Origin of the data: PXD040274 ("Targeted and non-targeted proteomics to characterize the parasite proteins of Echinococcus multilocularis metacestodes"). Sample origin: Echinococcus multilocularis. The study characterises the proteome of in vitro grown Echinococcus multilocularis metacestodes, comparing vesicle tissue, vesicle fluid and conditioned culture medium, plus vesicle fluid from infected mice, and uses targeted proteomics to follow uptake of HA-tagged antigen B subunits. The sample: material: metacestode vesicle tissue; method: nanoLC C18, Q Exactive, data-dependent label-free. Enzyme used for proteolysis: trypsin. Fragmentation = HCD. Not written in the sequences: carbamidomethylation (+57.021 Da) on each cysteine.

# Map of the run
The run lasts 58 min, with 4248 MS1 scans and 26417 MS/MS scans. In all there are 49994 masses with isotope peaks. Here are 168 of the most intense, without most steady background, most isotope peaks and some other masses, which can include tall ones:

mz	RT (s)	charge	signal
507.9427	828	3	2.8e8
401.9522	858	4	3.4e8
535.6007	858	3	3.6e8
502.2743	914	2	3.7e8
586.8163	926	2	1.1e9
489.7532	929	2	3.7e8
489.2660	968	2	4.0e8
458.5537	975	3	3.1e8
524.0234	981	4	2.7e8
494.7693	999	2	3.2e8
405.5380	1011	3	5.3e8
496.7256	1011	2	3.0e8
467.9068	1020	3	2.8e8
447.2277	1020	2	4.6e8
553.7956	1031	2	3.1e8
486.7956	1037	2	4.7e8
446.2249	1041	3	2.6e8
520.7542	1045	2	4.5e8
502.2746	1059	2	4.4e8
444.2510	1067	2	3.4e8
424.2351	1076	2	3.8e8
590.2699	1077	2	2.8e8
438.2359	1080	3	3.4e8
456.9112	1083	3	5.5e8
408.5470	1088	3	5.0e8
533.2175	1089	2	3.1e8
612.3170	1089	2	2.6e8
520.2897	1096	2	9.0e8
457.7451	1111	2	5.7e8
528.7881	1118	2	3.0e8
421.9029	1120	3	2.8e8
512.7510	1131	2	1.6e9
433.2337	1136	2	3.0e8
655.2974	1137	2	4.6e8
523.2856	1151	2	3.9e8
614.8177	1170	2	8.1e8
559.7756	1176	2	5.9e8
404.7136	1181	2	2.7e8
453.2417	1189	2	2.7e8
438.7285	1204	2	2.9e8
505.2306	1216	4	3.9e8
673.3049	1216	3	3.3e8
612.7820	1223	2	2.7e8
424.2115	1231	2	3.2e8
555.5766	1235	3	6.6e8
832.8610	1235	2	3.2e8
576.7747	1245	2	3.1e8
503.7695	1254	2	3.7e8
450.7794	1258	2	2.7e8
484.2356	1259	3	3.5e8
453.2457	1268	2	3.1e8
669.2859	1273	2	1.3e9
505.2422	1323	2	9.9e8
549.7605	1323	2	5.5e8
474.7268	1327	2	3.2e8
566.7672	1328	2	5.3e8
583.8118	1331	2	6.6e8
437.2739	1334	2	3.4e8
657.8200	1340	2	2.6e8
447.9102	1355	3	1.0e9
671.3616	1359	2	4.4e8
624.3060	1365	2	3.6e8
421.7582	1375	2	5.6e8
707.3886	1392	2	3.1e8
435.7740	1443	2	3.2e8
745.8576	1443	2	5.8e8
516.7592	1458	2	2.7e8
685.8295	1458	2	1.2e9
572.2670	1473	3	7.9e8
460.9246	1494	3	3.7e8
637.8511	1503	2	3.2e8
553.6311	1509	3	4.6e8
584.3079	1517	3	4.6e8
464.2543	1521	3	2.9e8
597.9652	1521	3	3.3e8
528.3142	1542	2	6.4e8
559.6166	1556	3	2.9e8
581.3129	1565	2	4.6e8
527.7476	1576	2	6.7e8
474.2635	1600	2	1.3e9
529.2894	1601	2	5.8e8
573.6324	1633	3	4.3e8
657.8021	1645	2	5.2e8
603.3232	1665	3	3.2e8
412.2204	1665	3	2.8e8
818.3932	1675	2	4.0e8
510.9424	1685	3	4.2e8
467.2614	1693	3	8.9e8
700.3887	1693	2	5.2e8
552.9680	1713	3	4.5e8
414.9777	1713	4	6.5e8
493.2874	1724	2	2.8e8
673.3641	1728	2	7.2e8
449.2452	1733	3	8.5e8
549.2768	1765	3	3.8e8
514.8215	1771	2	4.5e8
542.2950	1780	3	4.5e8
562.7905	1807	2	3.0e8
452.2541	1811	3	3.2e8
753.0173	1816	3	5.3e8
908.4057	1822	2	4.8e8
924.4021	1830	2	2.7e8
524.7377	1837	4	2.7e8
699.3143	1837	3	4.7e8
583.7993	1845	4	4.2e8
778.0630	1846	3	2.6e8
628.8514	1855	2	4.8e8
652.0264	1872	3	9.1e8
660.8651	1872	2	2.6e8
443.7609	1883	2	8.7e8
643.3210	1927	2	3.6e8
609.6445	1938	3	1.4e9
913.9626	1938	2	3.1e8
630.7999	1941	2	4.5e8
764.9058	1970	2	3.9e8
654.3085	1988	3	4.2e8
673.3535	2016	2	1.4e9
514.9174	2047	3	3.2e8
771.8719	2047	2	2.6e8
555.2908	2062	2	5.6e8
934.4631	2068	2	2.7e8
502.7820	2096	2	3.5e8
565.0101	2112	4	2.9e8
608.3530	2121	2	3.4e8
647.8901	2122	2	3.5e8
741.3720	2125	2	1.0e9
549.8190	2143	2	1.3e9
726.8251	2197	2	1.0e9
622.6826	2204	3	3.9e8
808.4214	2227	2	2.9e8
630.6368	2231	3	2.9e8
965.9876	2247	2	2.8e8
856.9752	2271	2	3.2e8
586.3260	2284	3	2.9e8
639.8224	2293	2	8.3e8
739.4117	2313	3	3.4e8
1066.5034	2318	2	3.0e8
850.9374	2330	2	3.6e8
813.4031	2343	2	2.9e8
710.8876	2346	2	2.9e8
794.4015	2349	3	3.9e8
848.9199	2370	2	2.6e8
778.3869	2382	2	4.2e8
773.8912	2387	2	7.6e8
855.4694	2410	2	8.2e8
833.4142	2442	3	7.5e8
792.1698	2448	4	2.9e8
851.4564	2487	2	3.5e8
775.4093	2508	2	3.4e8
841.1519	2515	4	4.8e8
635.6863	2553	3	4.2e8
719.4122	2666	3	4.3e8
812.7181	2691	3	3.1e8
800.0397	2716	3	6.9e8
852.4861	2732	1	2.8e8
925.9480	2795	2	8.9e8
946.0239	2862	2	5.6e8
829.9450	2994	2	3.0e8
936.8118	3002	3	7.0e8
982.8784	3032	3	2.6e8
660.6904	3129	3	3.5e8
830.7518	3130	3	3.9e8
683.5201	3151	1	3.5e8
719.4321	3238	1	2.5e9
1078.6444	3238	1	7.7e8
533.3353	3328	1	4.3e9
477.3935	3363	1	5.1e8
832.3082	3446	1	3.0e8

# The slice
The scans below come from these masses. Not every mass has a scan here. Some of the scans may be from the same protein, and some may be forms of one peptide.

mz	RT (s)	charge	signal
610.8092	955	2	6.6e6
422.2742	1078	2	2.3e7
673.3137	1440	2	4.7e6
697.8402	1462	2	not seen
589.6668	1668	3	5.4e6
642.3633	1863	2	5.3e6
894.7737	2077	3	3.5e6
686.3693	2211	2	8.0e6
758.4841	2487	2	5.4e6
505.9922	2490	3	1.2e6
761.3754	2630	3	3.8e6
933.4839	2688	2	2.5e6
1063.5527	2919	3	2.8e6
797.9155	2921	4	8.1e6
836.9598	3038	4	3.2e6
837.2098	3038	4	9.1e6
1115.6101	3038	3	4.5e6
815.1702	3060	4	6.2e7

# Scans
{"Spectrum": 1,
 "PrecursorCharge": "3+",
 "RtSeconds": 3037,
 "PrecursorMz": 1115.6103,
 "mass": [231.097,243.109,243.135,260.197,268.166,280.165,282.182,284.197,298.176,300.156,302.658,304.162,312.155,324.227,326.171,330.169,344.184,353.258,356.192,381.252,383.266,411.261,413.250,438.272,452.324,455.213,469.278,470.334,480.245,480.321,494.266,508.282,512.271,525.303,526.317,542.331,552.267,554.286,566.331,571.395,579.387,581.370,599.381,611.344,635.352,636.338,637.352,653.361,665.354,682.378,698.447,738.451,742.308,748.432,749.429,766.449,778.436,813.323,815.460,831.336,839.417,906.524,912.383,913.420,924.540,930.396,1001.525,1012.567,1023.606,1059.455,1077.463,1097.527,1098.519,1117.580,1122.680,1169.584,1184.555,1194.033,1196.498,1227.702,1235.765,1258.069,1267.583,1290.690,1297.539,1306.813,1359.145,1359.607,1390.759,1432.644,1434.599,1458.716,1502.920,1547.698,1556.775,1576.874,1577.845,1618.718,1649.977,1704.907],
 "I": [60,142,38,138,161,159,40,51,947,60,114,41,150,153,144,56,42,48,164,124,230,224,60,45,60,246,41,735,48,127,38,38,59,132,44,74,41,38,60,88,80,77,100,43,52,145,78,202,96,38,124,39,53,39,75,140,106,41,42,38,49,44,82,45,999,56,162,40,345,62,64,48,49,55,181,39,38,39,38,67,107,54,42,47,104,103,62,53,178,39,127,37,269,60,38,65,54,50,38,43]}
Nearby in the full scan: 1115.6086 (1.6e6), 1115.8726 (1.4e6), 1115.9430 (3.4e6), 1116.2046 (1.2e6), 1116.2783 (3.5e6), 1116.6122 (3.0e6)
Candidates, best first:
- SPLINQIFVDGDAHSTFPVALVVPEVEPLLK (0.99)
Fragment matches: 243.11 is int NQ, 260.20 is y2, 268.17 is int PVA, 280.17 is b3-H2O, 284.20 is int VAL, 298.18 is b3, 324.23 is int PLI, 326.17 is int VPE, 356.19 is int INQ, 381.25 is int PVAL, 383.27 is a4, 411.26 is b4, 438.27 is int PLIN, 452.32 is y4-H2O, 455.21 is int PEVE, 469.28 is int LINQ, 470.33 is y4, 480.32 is int PVALV, 508.28 is b5-NH3, 525.30 is b5, 552.27 is int PEVEP, 566.33 is int PLINQ, 579.39 is int PVALVV, 581.37 is y5-H2O, 599.38 is y5, 635.35 is b6-H2O, 636.34 is b6-NH3, 653.36 is b6, 665.35 is int PEVEPL, 698.45 is y6, 738.45 is a7, 748.43 is b7-H2O, 749.43 is b7-NH3, 766.45 is b7, 839.42 is b16-H2O++, 906.52 is y8-H2O, 924.54 is y8, 1012.57 is b9, 1023.61 is y9, 1122.68 is y10, 1235.77 is y11, 1306.81 is y12, 1502.92 is y14, 1649.98 is y15

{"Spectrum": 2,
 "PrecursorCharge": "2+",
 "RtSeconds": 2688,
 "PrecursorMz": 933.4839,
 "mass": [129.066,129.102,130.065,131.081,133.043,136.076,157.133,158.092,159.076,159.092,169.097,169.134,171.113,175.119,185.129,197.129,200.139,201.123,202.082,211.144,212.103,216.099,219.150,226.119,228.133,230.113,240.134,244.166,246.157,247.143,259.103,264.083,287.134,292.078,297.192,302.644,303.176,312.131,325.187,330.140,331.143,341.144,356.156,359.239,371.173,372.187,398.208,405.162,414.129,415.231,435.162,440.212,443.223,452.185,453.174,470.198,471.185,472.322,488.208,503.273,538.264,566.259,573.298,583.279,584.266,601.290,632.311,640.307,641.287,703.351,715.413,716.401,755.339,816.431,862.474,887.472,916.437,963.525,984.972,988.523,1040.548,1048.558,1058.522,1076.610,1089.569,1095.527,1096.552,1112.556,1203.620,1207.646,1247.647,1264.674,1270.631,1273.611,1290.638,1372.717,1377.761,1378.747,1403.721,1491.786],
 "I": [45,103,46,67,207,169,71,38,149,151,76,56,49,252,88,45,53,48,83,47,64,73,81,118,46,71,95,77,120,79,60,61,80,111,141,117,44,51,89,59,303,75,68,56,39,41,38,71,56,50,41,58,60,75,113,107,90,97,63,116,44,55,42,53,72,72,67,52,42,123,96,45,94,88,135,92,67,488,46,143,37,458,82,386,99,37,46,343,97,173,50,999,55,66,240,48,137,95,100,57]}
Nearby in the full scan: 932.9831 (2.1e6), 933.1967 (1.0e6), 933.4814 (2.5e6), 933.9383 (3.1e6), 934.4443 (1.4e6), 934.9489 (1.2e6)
Candidates, best first:
- SAAGSNIGMITFNELLAR selected as M+1 (0.99)
Fragment matches: 131.08 is a2, 158.09 is y1-NH3, 159.08 is b2, 175.12 is y1, 212.10 is b3-H2O, 216.10 is int AGS, 230.11 is b3, 246.16 is y2, 259.10 is int GSN, 287.13 is b4, 330.14 is int AGSN, 356.16 is b5-H2O, 359.24 is y3, 372.19 is int GSNI, 470.20 is b6-H2O, 471.19 is b6-NH3, 472.32 is y4, 488.21 is b6, 573.30 is a7, 583.28 is b7-H2O, 584.27 is b7-NH3, 601.29 is b7, 640.31 is b8-H2O, 641.29 is b8-NH3, 715.41 is y6, 862.47 is y7, 963.53 is y8, 1076.61 is y9, 1207.65 is y10, 1247.65 is y11-NH3, 1264.67 is y11, 1377.76 is y12, 1491.79 is y13

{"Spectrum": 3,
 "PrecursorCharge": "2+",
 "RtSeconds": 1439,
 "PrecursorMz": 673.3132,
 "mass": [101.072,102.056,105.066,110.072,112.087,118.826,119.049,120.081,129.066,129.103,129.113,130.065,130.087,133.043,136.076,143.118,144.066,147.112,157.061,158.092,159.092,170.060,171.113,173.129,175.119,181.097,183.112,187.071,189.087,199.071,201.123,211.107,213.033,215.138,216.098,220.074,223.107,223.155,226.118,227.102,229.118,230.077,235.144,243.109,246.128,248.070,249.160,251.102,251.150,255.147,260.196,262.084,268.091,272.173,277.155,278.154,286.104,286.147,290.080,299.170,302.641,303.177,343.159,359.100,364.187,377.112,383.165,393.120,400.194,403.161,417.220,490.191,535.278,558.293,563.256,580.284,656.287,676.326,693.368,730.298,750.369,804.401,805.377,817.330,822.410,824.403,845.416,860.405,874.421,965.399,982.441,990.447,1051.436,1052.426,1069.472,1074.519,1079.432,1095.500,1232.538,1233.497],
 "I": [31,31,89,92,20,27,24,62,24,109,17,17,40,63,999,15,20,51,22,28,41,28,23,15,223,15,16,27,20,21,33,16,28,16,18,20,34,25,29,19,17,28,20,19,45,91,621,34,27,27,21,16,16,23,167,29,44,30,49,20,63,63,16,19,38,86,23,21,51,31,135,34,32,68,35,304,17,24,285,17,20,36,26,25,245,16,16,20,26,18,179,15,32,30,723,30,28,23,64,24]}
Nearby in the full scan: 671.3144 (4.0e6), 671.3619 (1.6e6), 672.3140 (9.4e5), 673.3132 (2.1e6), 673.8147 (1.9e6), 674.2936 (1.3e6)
Candidates, best first:
- LYSCELYNQR (0.99)
Fragment matches: 101.07 is imm(Q), 102.06 is imm(E), 112.09 is imm(R-NH3), 129.11 is imm(R), 133.04 is imm(C(cam)), 136.08 is imm(Y), 158.09 is y1-NH3, 175.12 is y1, 220.07 is int SC-CO, 223.11 is int YS-CO, 243.11 is int NQ, 248.07 is int SC, 249.16 is a2, 251.10 is int YS, 262.08 is int CE-CO, 277.16 is b2, 286.15 is y2-NH3, 290.08 is int CE, 303.18 is y2, 359.10 is int SCE-H2O, 364.19 is b3, 377.11 is int SCE, 400.19 is y3-NH3, 417.22 is y3, 563.26 is y4-NH3, 580.28 is y4, 693.37 is y5, 804.40 is y6-H2O, 805.38 is y6-NH3, 822.41 is y6, 982.44 is y7, 1069.47 is y8, 1232.54 is y9

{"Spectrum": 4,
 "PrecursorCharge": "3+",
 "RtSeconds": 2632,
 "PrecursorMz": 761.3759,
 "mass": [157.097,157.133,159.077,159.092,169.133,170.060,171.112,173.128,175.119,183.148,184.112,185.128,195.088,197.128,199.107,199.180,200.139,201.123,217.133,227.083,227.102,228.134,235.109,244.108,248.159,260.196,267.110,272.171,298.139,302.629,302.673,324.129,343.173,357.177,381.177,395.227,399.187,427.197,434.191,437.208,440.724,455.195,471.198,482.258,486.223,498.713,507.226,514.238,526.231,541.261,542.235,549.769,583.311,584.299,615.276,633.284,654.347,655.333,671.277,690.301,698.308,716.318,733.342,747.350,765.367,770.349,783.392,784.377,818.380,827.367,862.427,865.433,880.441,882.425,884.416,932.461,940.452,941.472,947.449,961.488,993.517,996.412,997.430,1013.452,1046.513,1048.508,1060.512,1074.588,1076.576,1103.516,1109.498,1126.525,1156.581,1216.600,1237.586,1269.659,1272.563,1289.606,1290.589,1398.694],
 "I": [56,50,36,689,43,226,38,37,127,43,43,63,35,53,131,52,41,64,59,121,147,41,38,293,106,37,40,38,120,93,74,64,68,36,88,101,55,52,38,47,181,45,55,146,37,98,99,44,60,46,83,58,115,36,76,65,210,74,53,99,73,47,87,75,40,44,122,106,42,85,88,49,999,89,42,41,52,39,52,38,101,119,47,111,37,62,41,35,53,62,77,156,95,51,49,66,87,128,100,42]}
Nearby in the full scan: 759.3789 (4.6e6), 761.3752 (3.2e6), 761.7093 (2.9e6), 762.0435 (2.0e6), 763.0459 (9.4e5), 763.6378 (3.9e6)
Candidates, best first:
- WGVEAFGHEIYIPEATSFTK (0.99)
Fragment matches: 157.10 is int GV, 159.09 is imm(W), 195.09 is int GH, 199.11 is int PE-CO, 227.10 is int PE, 235.11 is int SF, 244.11 is b2, 248.16 is y2, 267.11 is int HE, 298.14 is int PEA, 324.13 is int GHE, 343.17 is b3, 357.18 is int GVEA, 395.23 is y3, 399.19 is int PEAT, 440.72 is y8++, 471.20 is int FGHE, 482.26 is y4, 507.23 is b9++, 583.31 is y5, 633.28 is int PEATSF, 654.35 is y6, 747.35 is b7, 765.37 is y7-H2O, 783.39 is y7, 862.43 is y8-H2O, 880.44 is y8, 884.42 is b8, 961.49 is y17-H2O++, 993.52 is y9, 1013.45 is b9, 1048.51 is y19++, 1126.53 is b10, 1156.58 is y10, 1269.66 is y11, 1289.61 is b11, 1398.69 is y12

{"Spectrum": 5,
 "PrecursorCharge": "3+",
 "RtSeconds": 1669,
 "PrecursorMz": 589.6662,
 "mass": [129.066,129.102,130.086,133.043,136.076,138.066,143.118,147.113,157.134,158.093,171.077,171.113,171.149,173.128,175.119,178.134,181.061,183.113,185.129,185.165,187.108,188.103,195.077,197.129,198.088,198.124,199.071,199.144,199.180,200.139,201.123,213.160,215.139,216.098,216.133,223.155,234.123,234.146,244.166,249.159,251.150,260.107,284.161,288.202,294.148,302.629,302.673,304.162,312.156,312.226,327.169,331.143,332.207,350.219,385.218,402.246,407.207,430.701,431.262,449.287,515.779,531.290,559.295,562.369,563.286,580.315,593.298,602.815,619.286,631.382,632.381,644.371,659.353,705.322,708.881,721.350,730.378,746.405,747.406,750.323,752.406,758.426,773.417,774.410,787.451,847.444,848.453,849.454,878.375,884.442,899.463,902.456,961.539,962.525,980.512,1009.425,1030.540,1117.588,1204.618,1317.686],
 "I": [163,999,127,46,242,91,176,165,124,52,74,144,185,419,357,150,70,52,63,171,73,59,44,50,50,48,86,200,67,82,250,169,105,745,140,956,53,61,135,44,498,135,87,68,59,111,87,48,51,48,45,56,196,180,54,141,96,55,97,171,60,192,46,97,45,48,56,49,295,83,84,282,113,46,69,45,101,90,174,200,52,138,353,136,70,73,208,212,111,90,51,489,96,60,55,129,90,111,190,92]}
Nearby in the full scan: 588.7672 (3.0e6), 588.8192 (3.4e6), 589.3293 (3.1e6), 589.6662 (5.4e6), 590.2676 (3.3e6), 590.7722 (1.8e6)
Candidates, best first:
- HIVVLSSKEELENLR selected as M+1 (0.99)
Fragment matches: 158.09 is y1-NH3, 175.12 is y1, 223.16 is a2, 251.15 is b2, 288.20 is y2, 312.23 is int IVV, 332.21 is b3-H2O, 350.22 is b3, 385.22 is y3-NH3, 402.25 is y3, 449.29 is b4, 515.78 is y8++, 531.29 is y4, 559.30 is y9++, 562.37 is b5, 602.82 is y10++, 644.37 is y5, 659.35 is y11++, 708.88 is y12++, 758.43 is y13++, 773.42 is y6, 884.44 is y7-H2O, 902.46 is y7, 1030.54 is y8, 1117.59 is y9, 1204.62 is y10, 1317.69 is y11

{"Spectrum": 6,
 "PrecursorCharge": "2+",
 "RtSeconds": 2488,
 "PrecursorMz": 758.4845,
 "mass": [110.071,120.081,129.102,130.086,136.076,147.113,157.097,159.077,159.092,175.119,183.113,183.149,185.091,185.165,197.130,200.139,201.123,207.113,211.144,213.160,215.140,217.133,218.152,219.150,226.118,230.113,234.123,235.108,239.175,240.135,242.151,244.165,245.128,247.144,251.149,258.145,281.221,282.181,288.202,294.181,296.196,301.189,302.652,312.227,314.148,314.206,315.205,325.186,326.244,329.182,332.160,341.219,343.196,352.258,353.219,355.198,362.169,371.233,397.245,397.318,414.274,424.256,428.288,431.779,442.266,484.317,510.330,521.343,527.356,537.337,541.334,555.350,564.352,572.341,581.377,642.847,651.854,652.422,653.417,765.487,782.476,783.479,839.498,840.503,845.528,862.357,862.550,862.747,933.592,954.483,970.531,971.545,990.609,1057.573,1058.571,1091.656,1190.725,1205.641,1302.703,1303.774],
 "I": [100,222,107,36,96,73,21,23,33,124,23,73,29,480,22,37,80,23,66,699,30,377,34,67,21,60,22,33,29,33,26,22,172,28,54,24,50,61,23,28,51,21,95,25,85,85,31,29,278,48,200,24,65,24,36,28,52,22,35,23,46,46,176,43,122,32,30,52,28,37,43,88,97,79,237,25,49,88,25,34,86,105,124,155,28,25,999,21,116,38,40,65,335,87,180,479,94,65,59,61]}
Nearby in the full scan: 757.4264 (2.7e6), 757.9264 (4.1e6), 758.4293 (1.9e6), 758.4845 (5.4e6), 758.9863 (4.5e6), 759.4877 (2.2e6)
Candidates, best first:
- LVLVTGAPIAPPVLR (0.99)
Fragment matches: 159.08 is int TG, 175.12 is y1, 183.11 is int VT-H2O, 183.15 is int PI-CO, 185.17 is a2, 197.13 is int PV, 201.12 is int VT, 211.14 is int PI, 213.16 is b2, 226.12 is int GAP, 230.11 is int TGA, 240.14 is int VTG-H2O, 258.15 is int VTG, 282.18 is int API, 288.20 is y2, 294.18 is int PPV, 296.20 is int LVT-H2O, 312.23 is int VLV, 314.21 is int LVT, 326.24 is b3, 329.18 is int VTGA, 353.22 is int APIA, 431.78 is y8++, 564.35 is y5-NH3, 581.38 is y5, 845.53 is y8-NH3, 862.55 is y8, 933.59 is y9, 990.61 is y10, 1091.66 is y11, 1190.73 is y12

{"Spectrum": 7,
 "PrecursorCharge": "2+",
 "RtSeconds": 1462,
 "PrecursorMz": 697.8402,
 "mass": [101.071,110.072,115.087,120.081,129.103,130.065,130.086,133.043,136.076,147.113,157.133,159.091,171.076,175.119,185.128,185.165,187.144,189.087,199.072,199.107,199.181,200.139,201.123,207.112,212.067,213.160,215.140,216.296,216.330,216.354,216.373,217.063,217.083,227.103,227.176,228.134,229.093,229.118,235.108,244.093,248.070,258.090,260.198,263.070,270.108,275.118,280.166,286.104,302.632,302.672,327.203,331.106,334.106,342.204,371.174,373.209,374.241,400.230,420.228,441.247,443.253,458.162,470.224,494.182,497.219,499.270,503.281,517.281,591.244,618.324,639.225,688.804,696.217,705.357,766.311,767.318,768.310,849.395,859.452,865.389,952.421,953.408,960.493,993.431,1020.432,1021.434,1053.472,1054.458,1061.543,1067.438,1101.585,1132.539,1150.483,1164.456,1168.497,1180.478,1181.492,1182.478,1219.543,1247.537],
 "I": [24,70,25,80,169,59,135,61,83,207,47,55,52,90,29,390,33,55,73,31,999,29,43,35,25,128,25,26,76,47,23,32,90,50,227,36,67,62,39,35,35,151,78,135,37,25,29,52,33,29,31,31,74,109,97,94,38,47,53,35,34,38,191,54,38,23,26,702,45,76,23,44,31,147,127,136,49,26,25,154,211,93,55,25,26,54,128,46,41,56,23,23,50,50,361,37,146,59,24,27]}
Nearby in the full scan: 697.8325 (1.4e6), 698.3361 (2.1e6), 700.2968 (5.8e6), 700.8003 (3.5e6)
Candidates, best first:
- LIDTSCSTPCLK (0.90)
Fragment matches: 129.10 is y1-H2O, 130.09 is y1-NH3, 133.04 is imm(C(cam)), 147.11 is y1, 171.08 is int TS-H2O, 189.09 is int TS, 199.07 is int DT-H2O, 199.11 is int TP, 199.18 is a2, 201.12 is int ID-CO, 217.08 is int DT, 227.18 is b2, 229.12 is int ID, 248.07 is int SC, 258.09 is int PC, 260.20 is y2, 342.20 is b3, 371.17 is int PCL, 420.23 is y3, 443.25 is b4, 499.27 is y4-H2O, 517.28 is y4, 618.32 is y5, 705.36 is y6, 865.39 is y7, 952.42 is y8, 1053.47 is y9, 1150.48 is y10-H2O, 1168.50 is y10
Apparently also in the isolation window: M(ox)DATTNELENIK [z=2] - 263.07 is b2, 334.11 is b3, 374.24 is y3, 503.28 is y4, 859.45 is y7, 1061.54 is y9

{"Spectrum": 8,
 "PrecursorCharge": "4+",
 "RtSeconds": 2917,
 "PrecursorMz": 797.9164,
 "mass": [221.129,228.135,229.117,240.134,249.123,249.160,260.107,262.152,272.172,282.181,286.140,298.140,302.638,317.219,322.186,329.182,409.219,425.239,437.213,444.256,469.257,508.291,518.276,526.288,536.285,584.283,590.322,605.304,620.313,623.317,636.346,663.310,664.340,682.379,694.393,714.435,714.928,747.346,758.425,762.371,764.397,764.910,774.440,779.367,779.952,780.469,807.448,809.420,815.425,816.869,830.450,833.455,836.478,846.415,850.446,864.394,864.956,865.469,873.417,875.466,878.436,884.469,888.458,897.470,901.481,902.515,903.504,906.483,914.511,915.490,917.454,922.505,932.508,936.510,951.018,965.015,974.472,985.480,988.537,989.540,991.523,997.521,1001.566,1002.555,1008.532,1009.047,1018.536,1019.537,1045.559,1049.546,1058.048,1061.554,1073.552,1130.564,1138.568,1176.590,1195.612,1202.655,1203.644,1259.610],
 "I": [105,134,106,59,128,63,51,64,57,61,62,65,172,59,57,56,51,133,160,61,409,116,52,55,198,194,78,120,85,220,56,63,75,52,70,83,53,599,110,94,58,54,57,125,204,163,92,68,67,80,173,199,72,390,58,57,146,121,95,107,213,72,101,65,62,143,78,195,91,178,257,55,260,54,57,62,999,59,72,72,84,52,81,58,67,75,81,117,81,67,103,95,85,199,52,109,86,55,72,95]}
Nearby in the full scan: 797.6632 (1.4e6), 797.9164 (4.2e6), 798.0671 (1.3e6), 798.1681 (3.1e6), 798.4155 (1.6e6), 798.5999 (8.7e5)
Candidates, best first:
- EGIHVSPLVEDKPLVDTVEGVGAVYDFFR selected as M+1 (0.99)
Fragment matches: 228.14 is int VGA, 229.12 is int VE, 286.14 is int VEG, 322.19 is y2, 409.22 is a4, 425.24 is int PLVD, 437.21 is b4, 469.26 is y3, 508.29 is a5, 518.28 is b5-H2O, 526.29 is int PLVDT, 536.29 is b5, 584.28 is y4, 605.30 is b6-H2O, 623.32 is b6, 682.38 is int PLVEDK, 747.35 is y5, 779.37 is y14-NH3++, 807.45 is b15++, 833.46 is b8, 846.42 is y6, 864.96 is b16++, 906.48 is b17-H2O++, 914.51 is b9-H2O, 915.49 is b17++, 917.45 is y7, 932.51 is b9, 965.02 is b18++, 974.47 is y8, 997.52 is y18-H2O++, 1049.55 is b20-NH3++, 1058.05 is b20++, 1061.55 is b10, 1073.55 is y9, 1130.56 is y10, 1176.59 is b11, 1259.61 is y11

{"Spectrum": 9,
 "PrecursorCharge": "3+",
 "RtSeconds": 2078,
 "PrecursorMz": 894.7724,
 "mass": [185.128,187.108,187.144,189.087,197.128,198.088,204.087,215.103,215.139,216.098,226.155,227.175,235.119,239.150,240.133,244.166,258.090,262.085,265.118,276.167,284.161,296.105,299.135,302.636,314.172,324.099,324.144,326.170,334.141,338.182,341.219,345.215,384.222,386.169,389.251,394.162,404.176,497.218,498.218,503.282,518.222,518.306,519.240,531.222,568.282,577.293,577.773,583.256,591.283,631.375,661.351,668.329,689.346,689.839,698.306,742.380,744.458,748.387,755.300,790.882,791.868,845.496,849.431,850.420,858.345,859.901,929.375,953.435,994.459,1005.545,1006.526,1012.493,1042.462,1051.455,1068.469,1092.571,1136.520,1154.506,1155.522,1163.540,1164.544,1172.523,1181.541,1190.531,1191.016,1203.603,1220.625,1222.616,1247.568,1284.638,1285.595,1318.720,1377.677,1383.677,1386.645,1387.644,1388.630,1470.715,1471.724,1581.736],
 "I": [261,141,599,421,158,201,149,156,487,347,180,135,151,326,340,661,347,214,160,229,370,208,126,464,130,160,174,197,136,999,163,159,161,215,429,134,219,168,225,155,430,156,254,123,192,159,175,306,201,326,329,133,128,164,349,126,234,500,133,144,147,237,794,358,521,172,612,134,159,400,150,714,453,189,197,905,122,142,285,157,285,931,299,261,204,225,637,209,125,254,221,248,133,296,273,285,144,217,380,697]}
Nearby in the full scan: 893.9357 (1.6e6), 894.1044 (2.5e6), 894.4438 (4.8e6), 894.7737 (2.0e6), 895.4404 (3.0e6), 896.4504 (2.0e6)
Candidates, best first:
- QKPCPLDGDGLITICYTSGTTGTPK selected as M+2 (0.99)
Fragment matches: 226.16 is y2-H2O, 239.15 is b2-H2O, 240.13 is b2-NH3, 244.17 is y2, 326.17 is int PLD, 345.22 is y3, 384.22 is y4-H2O, 497.22 is b4-NH3, 498.22 is int PLDGD, 503.28 is y5, 583.26 is int PCPLD, 591.28 is b11++, 661.35 is y7, 689.35 is b13-H2O++, 689.84 is b13-NH3++, 748.39 is y8, 849.43 is y9, 1012.49 is y10, 1051.46 is b10-NH3, 1068.47 is b10, 1154.51 is y11-H2O, 1155.52 is y22-NH3++, 1163.54 is b11-H2O, 1164.54 is b11-NH3, 1172.52 is y11, 1285.60 is y12, 1377.68 is b13-H2O, 1386.65 is y13, 1387.64 is y13 13C

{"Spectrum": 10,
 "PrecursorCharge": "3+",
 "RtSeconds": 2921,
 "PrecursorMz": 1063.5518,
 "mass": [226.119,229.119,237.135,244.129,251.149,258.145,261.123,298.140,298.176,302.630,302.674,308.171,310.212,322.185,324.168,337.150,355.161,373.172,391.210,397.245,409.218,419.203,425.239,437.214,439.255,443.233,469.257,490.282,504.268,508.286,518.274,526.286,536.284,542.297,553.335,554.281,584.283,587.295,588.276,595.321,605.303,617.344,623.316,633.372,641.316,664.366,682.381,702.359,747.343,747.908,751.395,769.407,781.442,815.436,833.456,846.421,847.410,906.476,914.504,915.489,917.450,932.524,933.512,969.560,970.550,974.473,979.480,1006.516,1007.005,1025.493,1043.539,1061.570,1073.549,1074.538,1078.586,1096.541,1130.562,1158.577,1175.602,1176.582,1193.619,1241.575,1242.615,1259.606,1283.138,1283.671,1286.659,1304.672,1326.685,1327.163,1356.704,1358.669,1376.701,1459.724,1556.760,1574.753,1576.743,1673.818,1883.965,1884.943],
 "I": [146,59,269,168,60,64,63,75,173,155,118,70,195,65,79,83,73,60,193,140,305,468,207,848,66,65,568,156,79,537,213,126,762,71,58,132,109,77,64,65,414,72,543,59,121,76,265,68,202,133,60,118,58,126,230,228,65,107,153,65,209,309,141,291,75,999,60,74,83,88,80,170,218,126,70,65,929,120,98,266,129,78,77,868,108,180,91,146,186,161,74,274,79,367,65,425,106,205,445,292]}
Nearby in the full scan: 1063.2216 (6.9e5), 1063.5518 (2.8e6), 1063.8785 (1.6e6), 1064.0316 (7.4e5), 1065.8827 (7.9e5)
Candidates, best first:
- EGIHVSPLVEDKPLVDTVEGVGAVYDFFR selected as M+1 (0.99)
Fragment matches: 229.12 is int VE, 237.14 is int HV, 244.13 is int DK, 251.15 is int IH, 298.18 is int SPL, 308.17 is int GIH, 310.21 is int PLV, 322.19 is y2, 324.17 is int HVS, 355.16 is int EDK-H2O, 373.17 is int EDK, 397.25 is int VSPL, 409.22 is a4, 419.20 is b4-H2O, 425.24 is int PLVD, 437.21 is b4, 439.26 is int PLVE, 469.26 is y3, 508.29 is a5, 518.27 is b5-H2O, 526.29 is int PLVDT, 536.28 is b5, 554.28 is int PLVED, 584.28 is y4, 595.32 is a6, 605.30 is b6-H2O, 623.32 is b6, 682.38 is int PLVEDK, 702.36 is b7-H2O, 747.34 is y5, 815.44 is b8-H2O, 833.46 is b8, 846.42 is y6, 906.48 is b17-H2O++, 914.50 is b9-H2O, 915.49 is b17++, 917.45 is y7, 932.52 is b9, 974.47 is y8, 1006.52 is y18++, 1043.54 is b10-H2O, 1061.57 is b10, 1073.55 is y9, 1130.56 is y10, 1158.58 is b11-H2O, 1176.58 is b11, 1259.61 is y11, 1286.66 is b12-H2O, 1304.67 is b12, 1326.69 is y24++, 1358.67 is y12, 1459.72 is y13, 1556.76 is y14-H2O, 1574.75 is y14, 1673.82 is y15, 1883.97 is y17

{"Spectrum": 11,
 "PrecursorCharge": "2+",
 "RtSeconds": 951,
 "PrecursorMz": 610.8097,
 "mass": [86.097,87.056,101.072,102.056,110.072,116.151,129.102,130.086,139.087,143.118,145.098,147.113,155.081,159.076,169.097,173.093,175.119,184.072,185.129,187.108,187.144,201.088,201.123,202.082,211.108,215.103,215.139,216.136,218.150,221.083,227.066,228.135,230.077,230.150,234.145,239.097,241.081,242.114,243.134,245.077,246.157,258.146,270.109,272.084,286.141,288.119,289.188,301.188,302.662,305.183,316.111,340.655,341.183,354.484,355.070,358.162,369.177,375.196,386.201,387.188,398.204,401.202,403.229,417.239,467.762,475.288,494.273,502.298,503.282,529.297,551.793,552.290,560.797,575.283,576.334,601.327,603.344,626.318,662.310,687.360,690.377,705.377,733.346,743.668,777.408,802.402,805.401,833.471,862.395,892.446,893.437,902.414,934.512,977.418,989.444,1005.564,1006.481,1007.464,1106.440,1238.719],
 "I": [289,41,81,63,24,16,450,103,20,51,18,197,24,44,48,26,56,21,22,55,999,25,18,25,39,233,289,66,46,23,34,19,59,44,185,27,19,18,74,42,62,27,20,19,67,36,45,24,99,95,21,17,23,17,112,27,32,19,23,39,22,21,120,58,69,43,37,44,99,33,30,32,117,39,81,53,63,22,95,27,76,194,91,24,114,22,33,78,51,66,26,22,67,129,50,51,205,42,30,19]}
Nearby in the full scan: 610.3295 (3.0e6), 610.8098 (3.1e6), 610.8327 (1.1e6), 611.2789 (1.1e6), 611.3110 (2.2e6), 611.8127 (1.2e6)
Candidates, best first:
- TLNDSSTVNAAK (0.99)
Fragment matches: 86.10 is imm(L/I), 87.06 is imm(N), 129.10 is y1-H2O, 130.09 is y1-NH3, 147.11 is y1, 187.14 is a2, 201.12 is y2-NH3, 215.14 is b2, 218.15 is y2, 289.19 is y3, 301.19 is a3, 386.20 is y4-NH3, 403.23 is y4, 502.30 is y5, 603.34 is y6, 690.38 is y7, 777.41 is y8, 892.45 is y9, 989.44 is y10-NH3, 1006.48 is y10
Apparently also in the isolation window: VDATKETGLASK [z=2] - 215.10 is b2, 234.15 is y2, 286.14 is b3, 305.18 is y3, 387.19 is b4, 475.29 is y5, 576.33 is y6, 705.38 is y7, 833.47 is y8

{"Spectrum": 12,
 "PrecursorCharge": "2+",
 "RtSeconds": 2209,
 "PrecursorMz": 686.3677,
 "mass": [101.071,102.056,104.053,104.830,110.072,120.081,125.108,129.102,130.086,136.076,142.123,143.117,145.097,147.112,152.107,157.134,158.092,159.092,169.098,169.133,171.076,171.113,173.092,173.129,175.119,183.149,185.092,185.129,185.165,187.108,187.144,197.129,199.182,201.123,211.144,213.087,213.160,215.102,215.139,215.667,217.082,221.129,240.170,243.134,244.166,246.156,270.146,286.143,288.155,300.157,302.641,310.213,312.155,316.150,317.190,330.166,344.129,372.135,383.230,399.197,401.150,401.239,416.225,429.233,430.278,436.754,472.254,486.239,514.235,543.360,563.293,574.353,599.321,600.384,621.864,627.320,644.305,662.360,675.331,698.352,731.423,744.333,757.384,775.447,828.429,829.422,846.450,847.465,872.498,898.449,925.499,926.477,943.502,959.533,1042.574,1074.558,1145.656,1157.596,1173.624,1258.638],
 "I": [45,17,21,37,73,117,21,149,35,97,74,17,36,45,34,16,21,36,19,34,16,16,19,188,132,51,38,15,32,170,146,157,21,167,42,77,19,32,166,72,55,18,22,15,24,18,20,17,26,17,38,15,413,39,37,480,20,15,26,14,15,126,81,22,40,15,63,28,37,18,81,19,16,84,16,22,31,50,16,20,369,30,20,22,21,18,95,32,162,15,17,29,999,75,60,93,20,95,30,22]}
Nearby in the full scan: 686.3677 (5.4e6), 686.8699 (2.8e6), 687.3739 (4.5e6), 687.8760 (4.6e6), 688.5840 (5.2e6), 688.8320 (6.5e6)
Candidates, best first:
- LTDVPDMGLLAAR (0.99)
Fragment matches: 104.05 is imm(M), 143.12 is int GL-CO, 157.13 is int LA-CO, 158.09 is y1-NH3, 171.11 is int GL, 175.12 is y1, 185.09 is int PD-CO, 185.13 is int LA, 187.11 is int DV-CO, 187.14 is a2, 197.13 is b2-H2O, 213.09 is int PD, 215.10 is int DV, 215.14 is b2, 217.08 is int TD, 246.16 is y2, 312.16 is b3-H2O, 316.15 is int TDV, 317.19 is y3, 330.17 is b3, 344.13 is int PDM, 401.15 is int PDMG, 401.24 is a4, 429.23 is b4, 430.28 is y4, 472.25 is y9++, 514.24 is int PDMGL, 543.36 is y5, 600.38 is y6, 627.32 is int PDMGLL, 731.42 is y7, 829.42 is y8-NH3, 846.45 is y8, 925.50 is y9-H2O, 926.48 is y9-NH3, 943.50 is y9, 1042.57 is y10, 1157.60 is y11, 1258.64 is y12

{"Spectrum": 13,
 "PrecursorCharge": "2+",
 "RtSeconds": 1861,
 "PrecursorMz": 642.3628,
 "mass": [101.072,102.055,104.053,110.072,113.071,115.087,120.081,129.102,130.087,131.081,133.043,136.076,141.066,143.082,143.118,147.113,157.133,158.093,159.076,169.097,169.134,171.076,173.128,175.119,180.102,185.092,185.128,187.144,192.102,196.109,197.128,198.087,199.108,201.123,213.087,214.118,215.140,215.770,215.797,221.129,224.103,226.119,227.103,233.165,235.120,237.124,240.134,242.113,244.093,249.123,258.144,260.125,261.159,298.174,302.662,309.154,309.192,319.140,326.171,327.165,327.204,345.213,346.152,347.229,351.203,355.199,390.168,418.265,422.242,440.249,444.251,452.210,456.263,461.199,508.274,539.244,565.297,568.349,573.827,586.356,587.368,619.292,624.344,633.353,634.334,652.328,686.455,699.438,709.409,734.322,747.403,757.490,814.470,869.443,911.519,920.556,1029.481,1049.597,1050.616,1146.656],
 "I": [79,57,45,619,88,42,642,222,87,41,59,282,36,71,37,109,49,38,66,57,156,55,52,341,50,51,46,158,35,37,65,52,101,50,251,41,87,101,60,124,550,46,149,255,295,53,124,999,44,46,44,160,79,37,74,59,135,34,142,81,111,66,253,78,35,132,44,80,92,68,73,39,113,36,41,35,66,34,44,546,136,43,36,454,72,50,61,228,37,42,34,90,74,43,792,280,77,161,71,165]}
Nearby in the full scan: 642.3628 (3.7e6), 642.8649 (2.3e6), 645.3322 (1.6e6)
Candidates, best first:
- ASTIPDIPAASIK (0.99)
Fragment matches: 129.10 is y1-H2O, 130.09 is y1-NH3, 131.08 is a2, 141.07 is b2-H2O, 147.11 is y1, 159.08 is b2, 240.13 is int PAA, 242.11 is b3-H2O, 260.13 is b3, 326.17 is int IPD, 327.17 is int PAAS, 347.23 is y3, 355.20 is b4-H2O, 418.27 is y4, 440.25 is int PAASI, 456.26 is y9++, 565.30 is int PDIPAA, 568.35 is y6-H2O, 586.36 is y6, 633.35 is p-H2O++, 699.44 is y7, 814.47 is y8, 911.52 is y9

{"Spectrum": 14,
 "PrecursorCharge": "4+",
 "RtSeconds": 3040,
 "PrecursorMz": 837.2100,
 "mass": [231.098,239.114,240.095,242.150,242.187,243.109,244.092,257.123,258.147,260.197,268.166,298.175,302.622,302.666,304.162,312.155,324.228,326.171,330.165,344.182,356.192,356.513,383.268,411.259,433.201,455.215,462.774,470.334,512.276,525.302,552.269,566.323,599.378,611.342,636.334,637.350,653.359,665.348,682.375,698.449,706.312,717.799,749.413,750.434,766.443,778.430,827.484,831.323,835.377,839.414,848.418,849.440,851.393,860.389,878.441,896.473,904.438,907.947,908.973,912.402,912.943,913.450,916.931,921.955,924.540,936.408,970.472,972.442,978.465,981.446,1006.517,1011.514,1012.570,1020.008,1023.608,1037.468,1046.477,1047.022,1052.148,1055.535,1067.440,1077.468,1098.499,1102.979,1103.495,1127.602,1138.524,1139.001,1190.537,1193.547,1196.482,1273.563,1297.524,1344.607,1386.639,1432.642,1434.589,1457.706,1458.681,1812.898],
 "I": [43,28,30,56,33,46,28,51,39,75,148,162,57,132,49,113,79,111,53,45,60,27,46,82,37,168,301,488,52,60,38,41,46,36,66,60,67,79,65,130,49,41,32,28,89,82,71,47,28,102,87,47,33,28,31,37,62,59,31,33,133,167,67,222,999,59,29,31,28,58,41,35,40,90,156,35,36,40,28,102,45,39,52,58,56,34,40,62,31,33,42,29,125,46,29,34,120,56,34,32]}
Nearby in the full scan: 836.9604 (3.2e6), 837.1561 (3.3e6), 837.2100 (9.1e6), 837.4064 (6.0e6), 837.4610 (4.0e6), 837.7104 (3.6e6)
Candidates, best first:
- SPLINQIFVDGDAHSTFPVALVVPEVEPLLK selected as M+1 (0.99)
Fragment matches: 242.15 is int QI, 242.19 is y2-H2O, 243.11 is int NQ, 244.09 is int GDA, 260.20 is y2, 268.17 is int PVA, 298.18 is b3, 324.23 is int PLI, 326.17 is int VPE, 356.19 is int INQ, 411.26 is b4, 455.22 is int PEVE, 462.77 is y8++, 470.33 is y4, 525.30 is b5, 552.27 is int PEVEP, 599.38 is y5, 636.33 is b6-NH3, 653.36 is b6, 665.35 is int PEVEPL, 698.45 is y6, 749.41 is b7-NH3, 766.44 is b7, 778.43 is y22+++, 827.48 is y7, 839.41 is b16-H2O++, 848.42 is b16++, 896.47 is b8-NH3, 912.94 is b17-H2O++, 913.45 is b17-NH3++, 921.96 is b17++, 924.54 is y8, 970.47 is b18++, 1011.51 is b19-NH3++, 1012.57 is b9, 1020.01 is b19++, 1023.61 is y9, 1047.02 is b20-NH3++, 1055.54 is b20++, 1127.60 is b10

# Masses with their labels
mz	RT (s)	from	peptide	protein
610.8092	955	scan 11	TLNDSSTVNAAK	Rhotekin (A0A068YD21)
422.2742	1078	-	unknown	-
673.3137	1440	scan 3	LYSCELYNQR	Rhotekin (A0A068YD21)
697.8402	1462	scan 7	LIDTSCSTPCLK	long-chain-fatty-acid--CoA ligase (A0A068Y2K8)
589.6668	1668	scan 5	HIVVLSSKEELENLR selected as M+1	long-chain-fatty-acid--CoA ligase (A0A068Y2K8)
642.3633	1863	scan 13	ASTIPDIPAASIK	Rhotekin (A0A068YD21)
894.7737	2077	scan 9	QKPCPLDGDGLITICYTSGTTGTPK selected as M+2	long-chain-fatty-acid--CoA ligase (A0A068Y2K8)
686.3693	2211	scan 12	LTDVPDMGLLAAR	long-chain-fatty-acid--CoA ligase (A0A068Y2K8)
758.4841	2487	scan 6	LVLVTGAPIAPPVLR	long-chain-fatty-acid--CoA ligase (A0A068Y2K8)
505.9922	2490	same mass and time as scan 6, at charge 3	LVLVTGAPIAPPVLR	long-chain-fatty-acid--CoA ligase (A0A068Y2K8)
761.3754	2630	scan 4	WGVEAFGHEIYIPEATSFTK	Rhotekin (A0A068YD21)
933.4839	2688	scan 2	SAAGSNIGMITFNELLAR selected as M+1	long-chain-fatty-acid--CoA ligase (A0A068Y2K8)
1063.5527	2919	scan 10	EGIHVSPLVEDKPLVDTVEGVGAVYDFFR selected as M+1	long-chain-fatty-acid--CoA ligase (A0A068Y2K8)
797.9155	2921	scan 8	EGIHVSPLVEDKPLVDTVEGVGAVYDFFR selected as M+1	long-chain-fatty-acid--CoA ligase (A0A068Y2K8)
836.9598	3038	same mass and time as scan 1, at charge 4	SPLINQIFVDGDAHSTFPVALVVPEVEPLLK	long-chain-fatty-acid--CoA ligase (A0A068Y2K8)
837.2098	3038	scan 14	SPLINQIFVDGDAHSTFPVALVVPEVEPLLK selected as M+1	long-chain-fatty-acid--CoA ligase (A0A068Y2K8)
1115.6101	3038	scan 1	SPLINQIFVDGDAHSTFPVALVVPEVEPLLK	long-chain-fatty-acid--CoA ligase (A0A068Y2K8)
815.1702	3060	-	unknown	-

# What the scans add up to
- Scans 1, 2, 5, 6, 7, 8, 9, 10, 12 and 14: 8 peptides of long-chain-fatty-acid--CoA ligase (EmuJ_000457800, A0A068Y2K8). These scans cover residues 25-53, 167-211, 217-241, 385-399, 446-458 and 535-565 of its 667 residues.
- Scans 3, 4, 11 and 13: 4 peptides of Rhotekin (EmuJ_001038900, A0A068YD21). These scans cover residues 386-407, 616-635 and 642-654 of its 672 residues.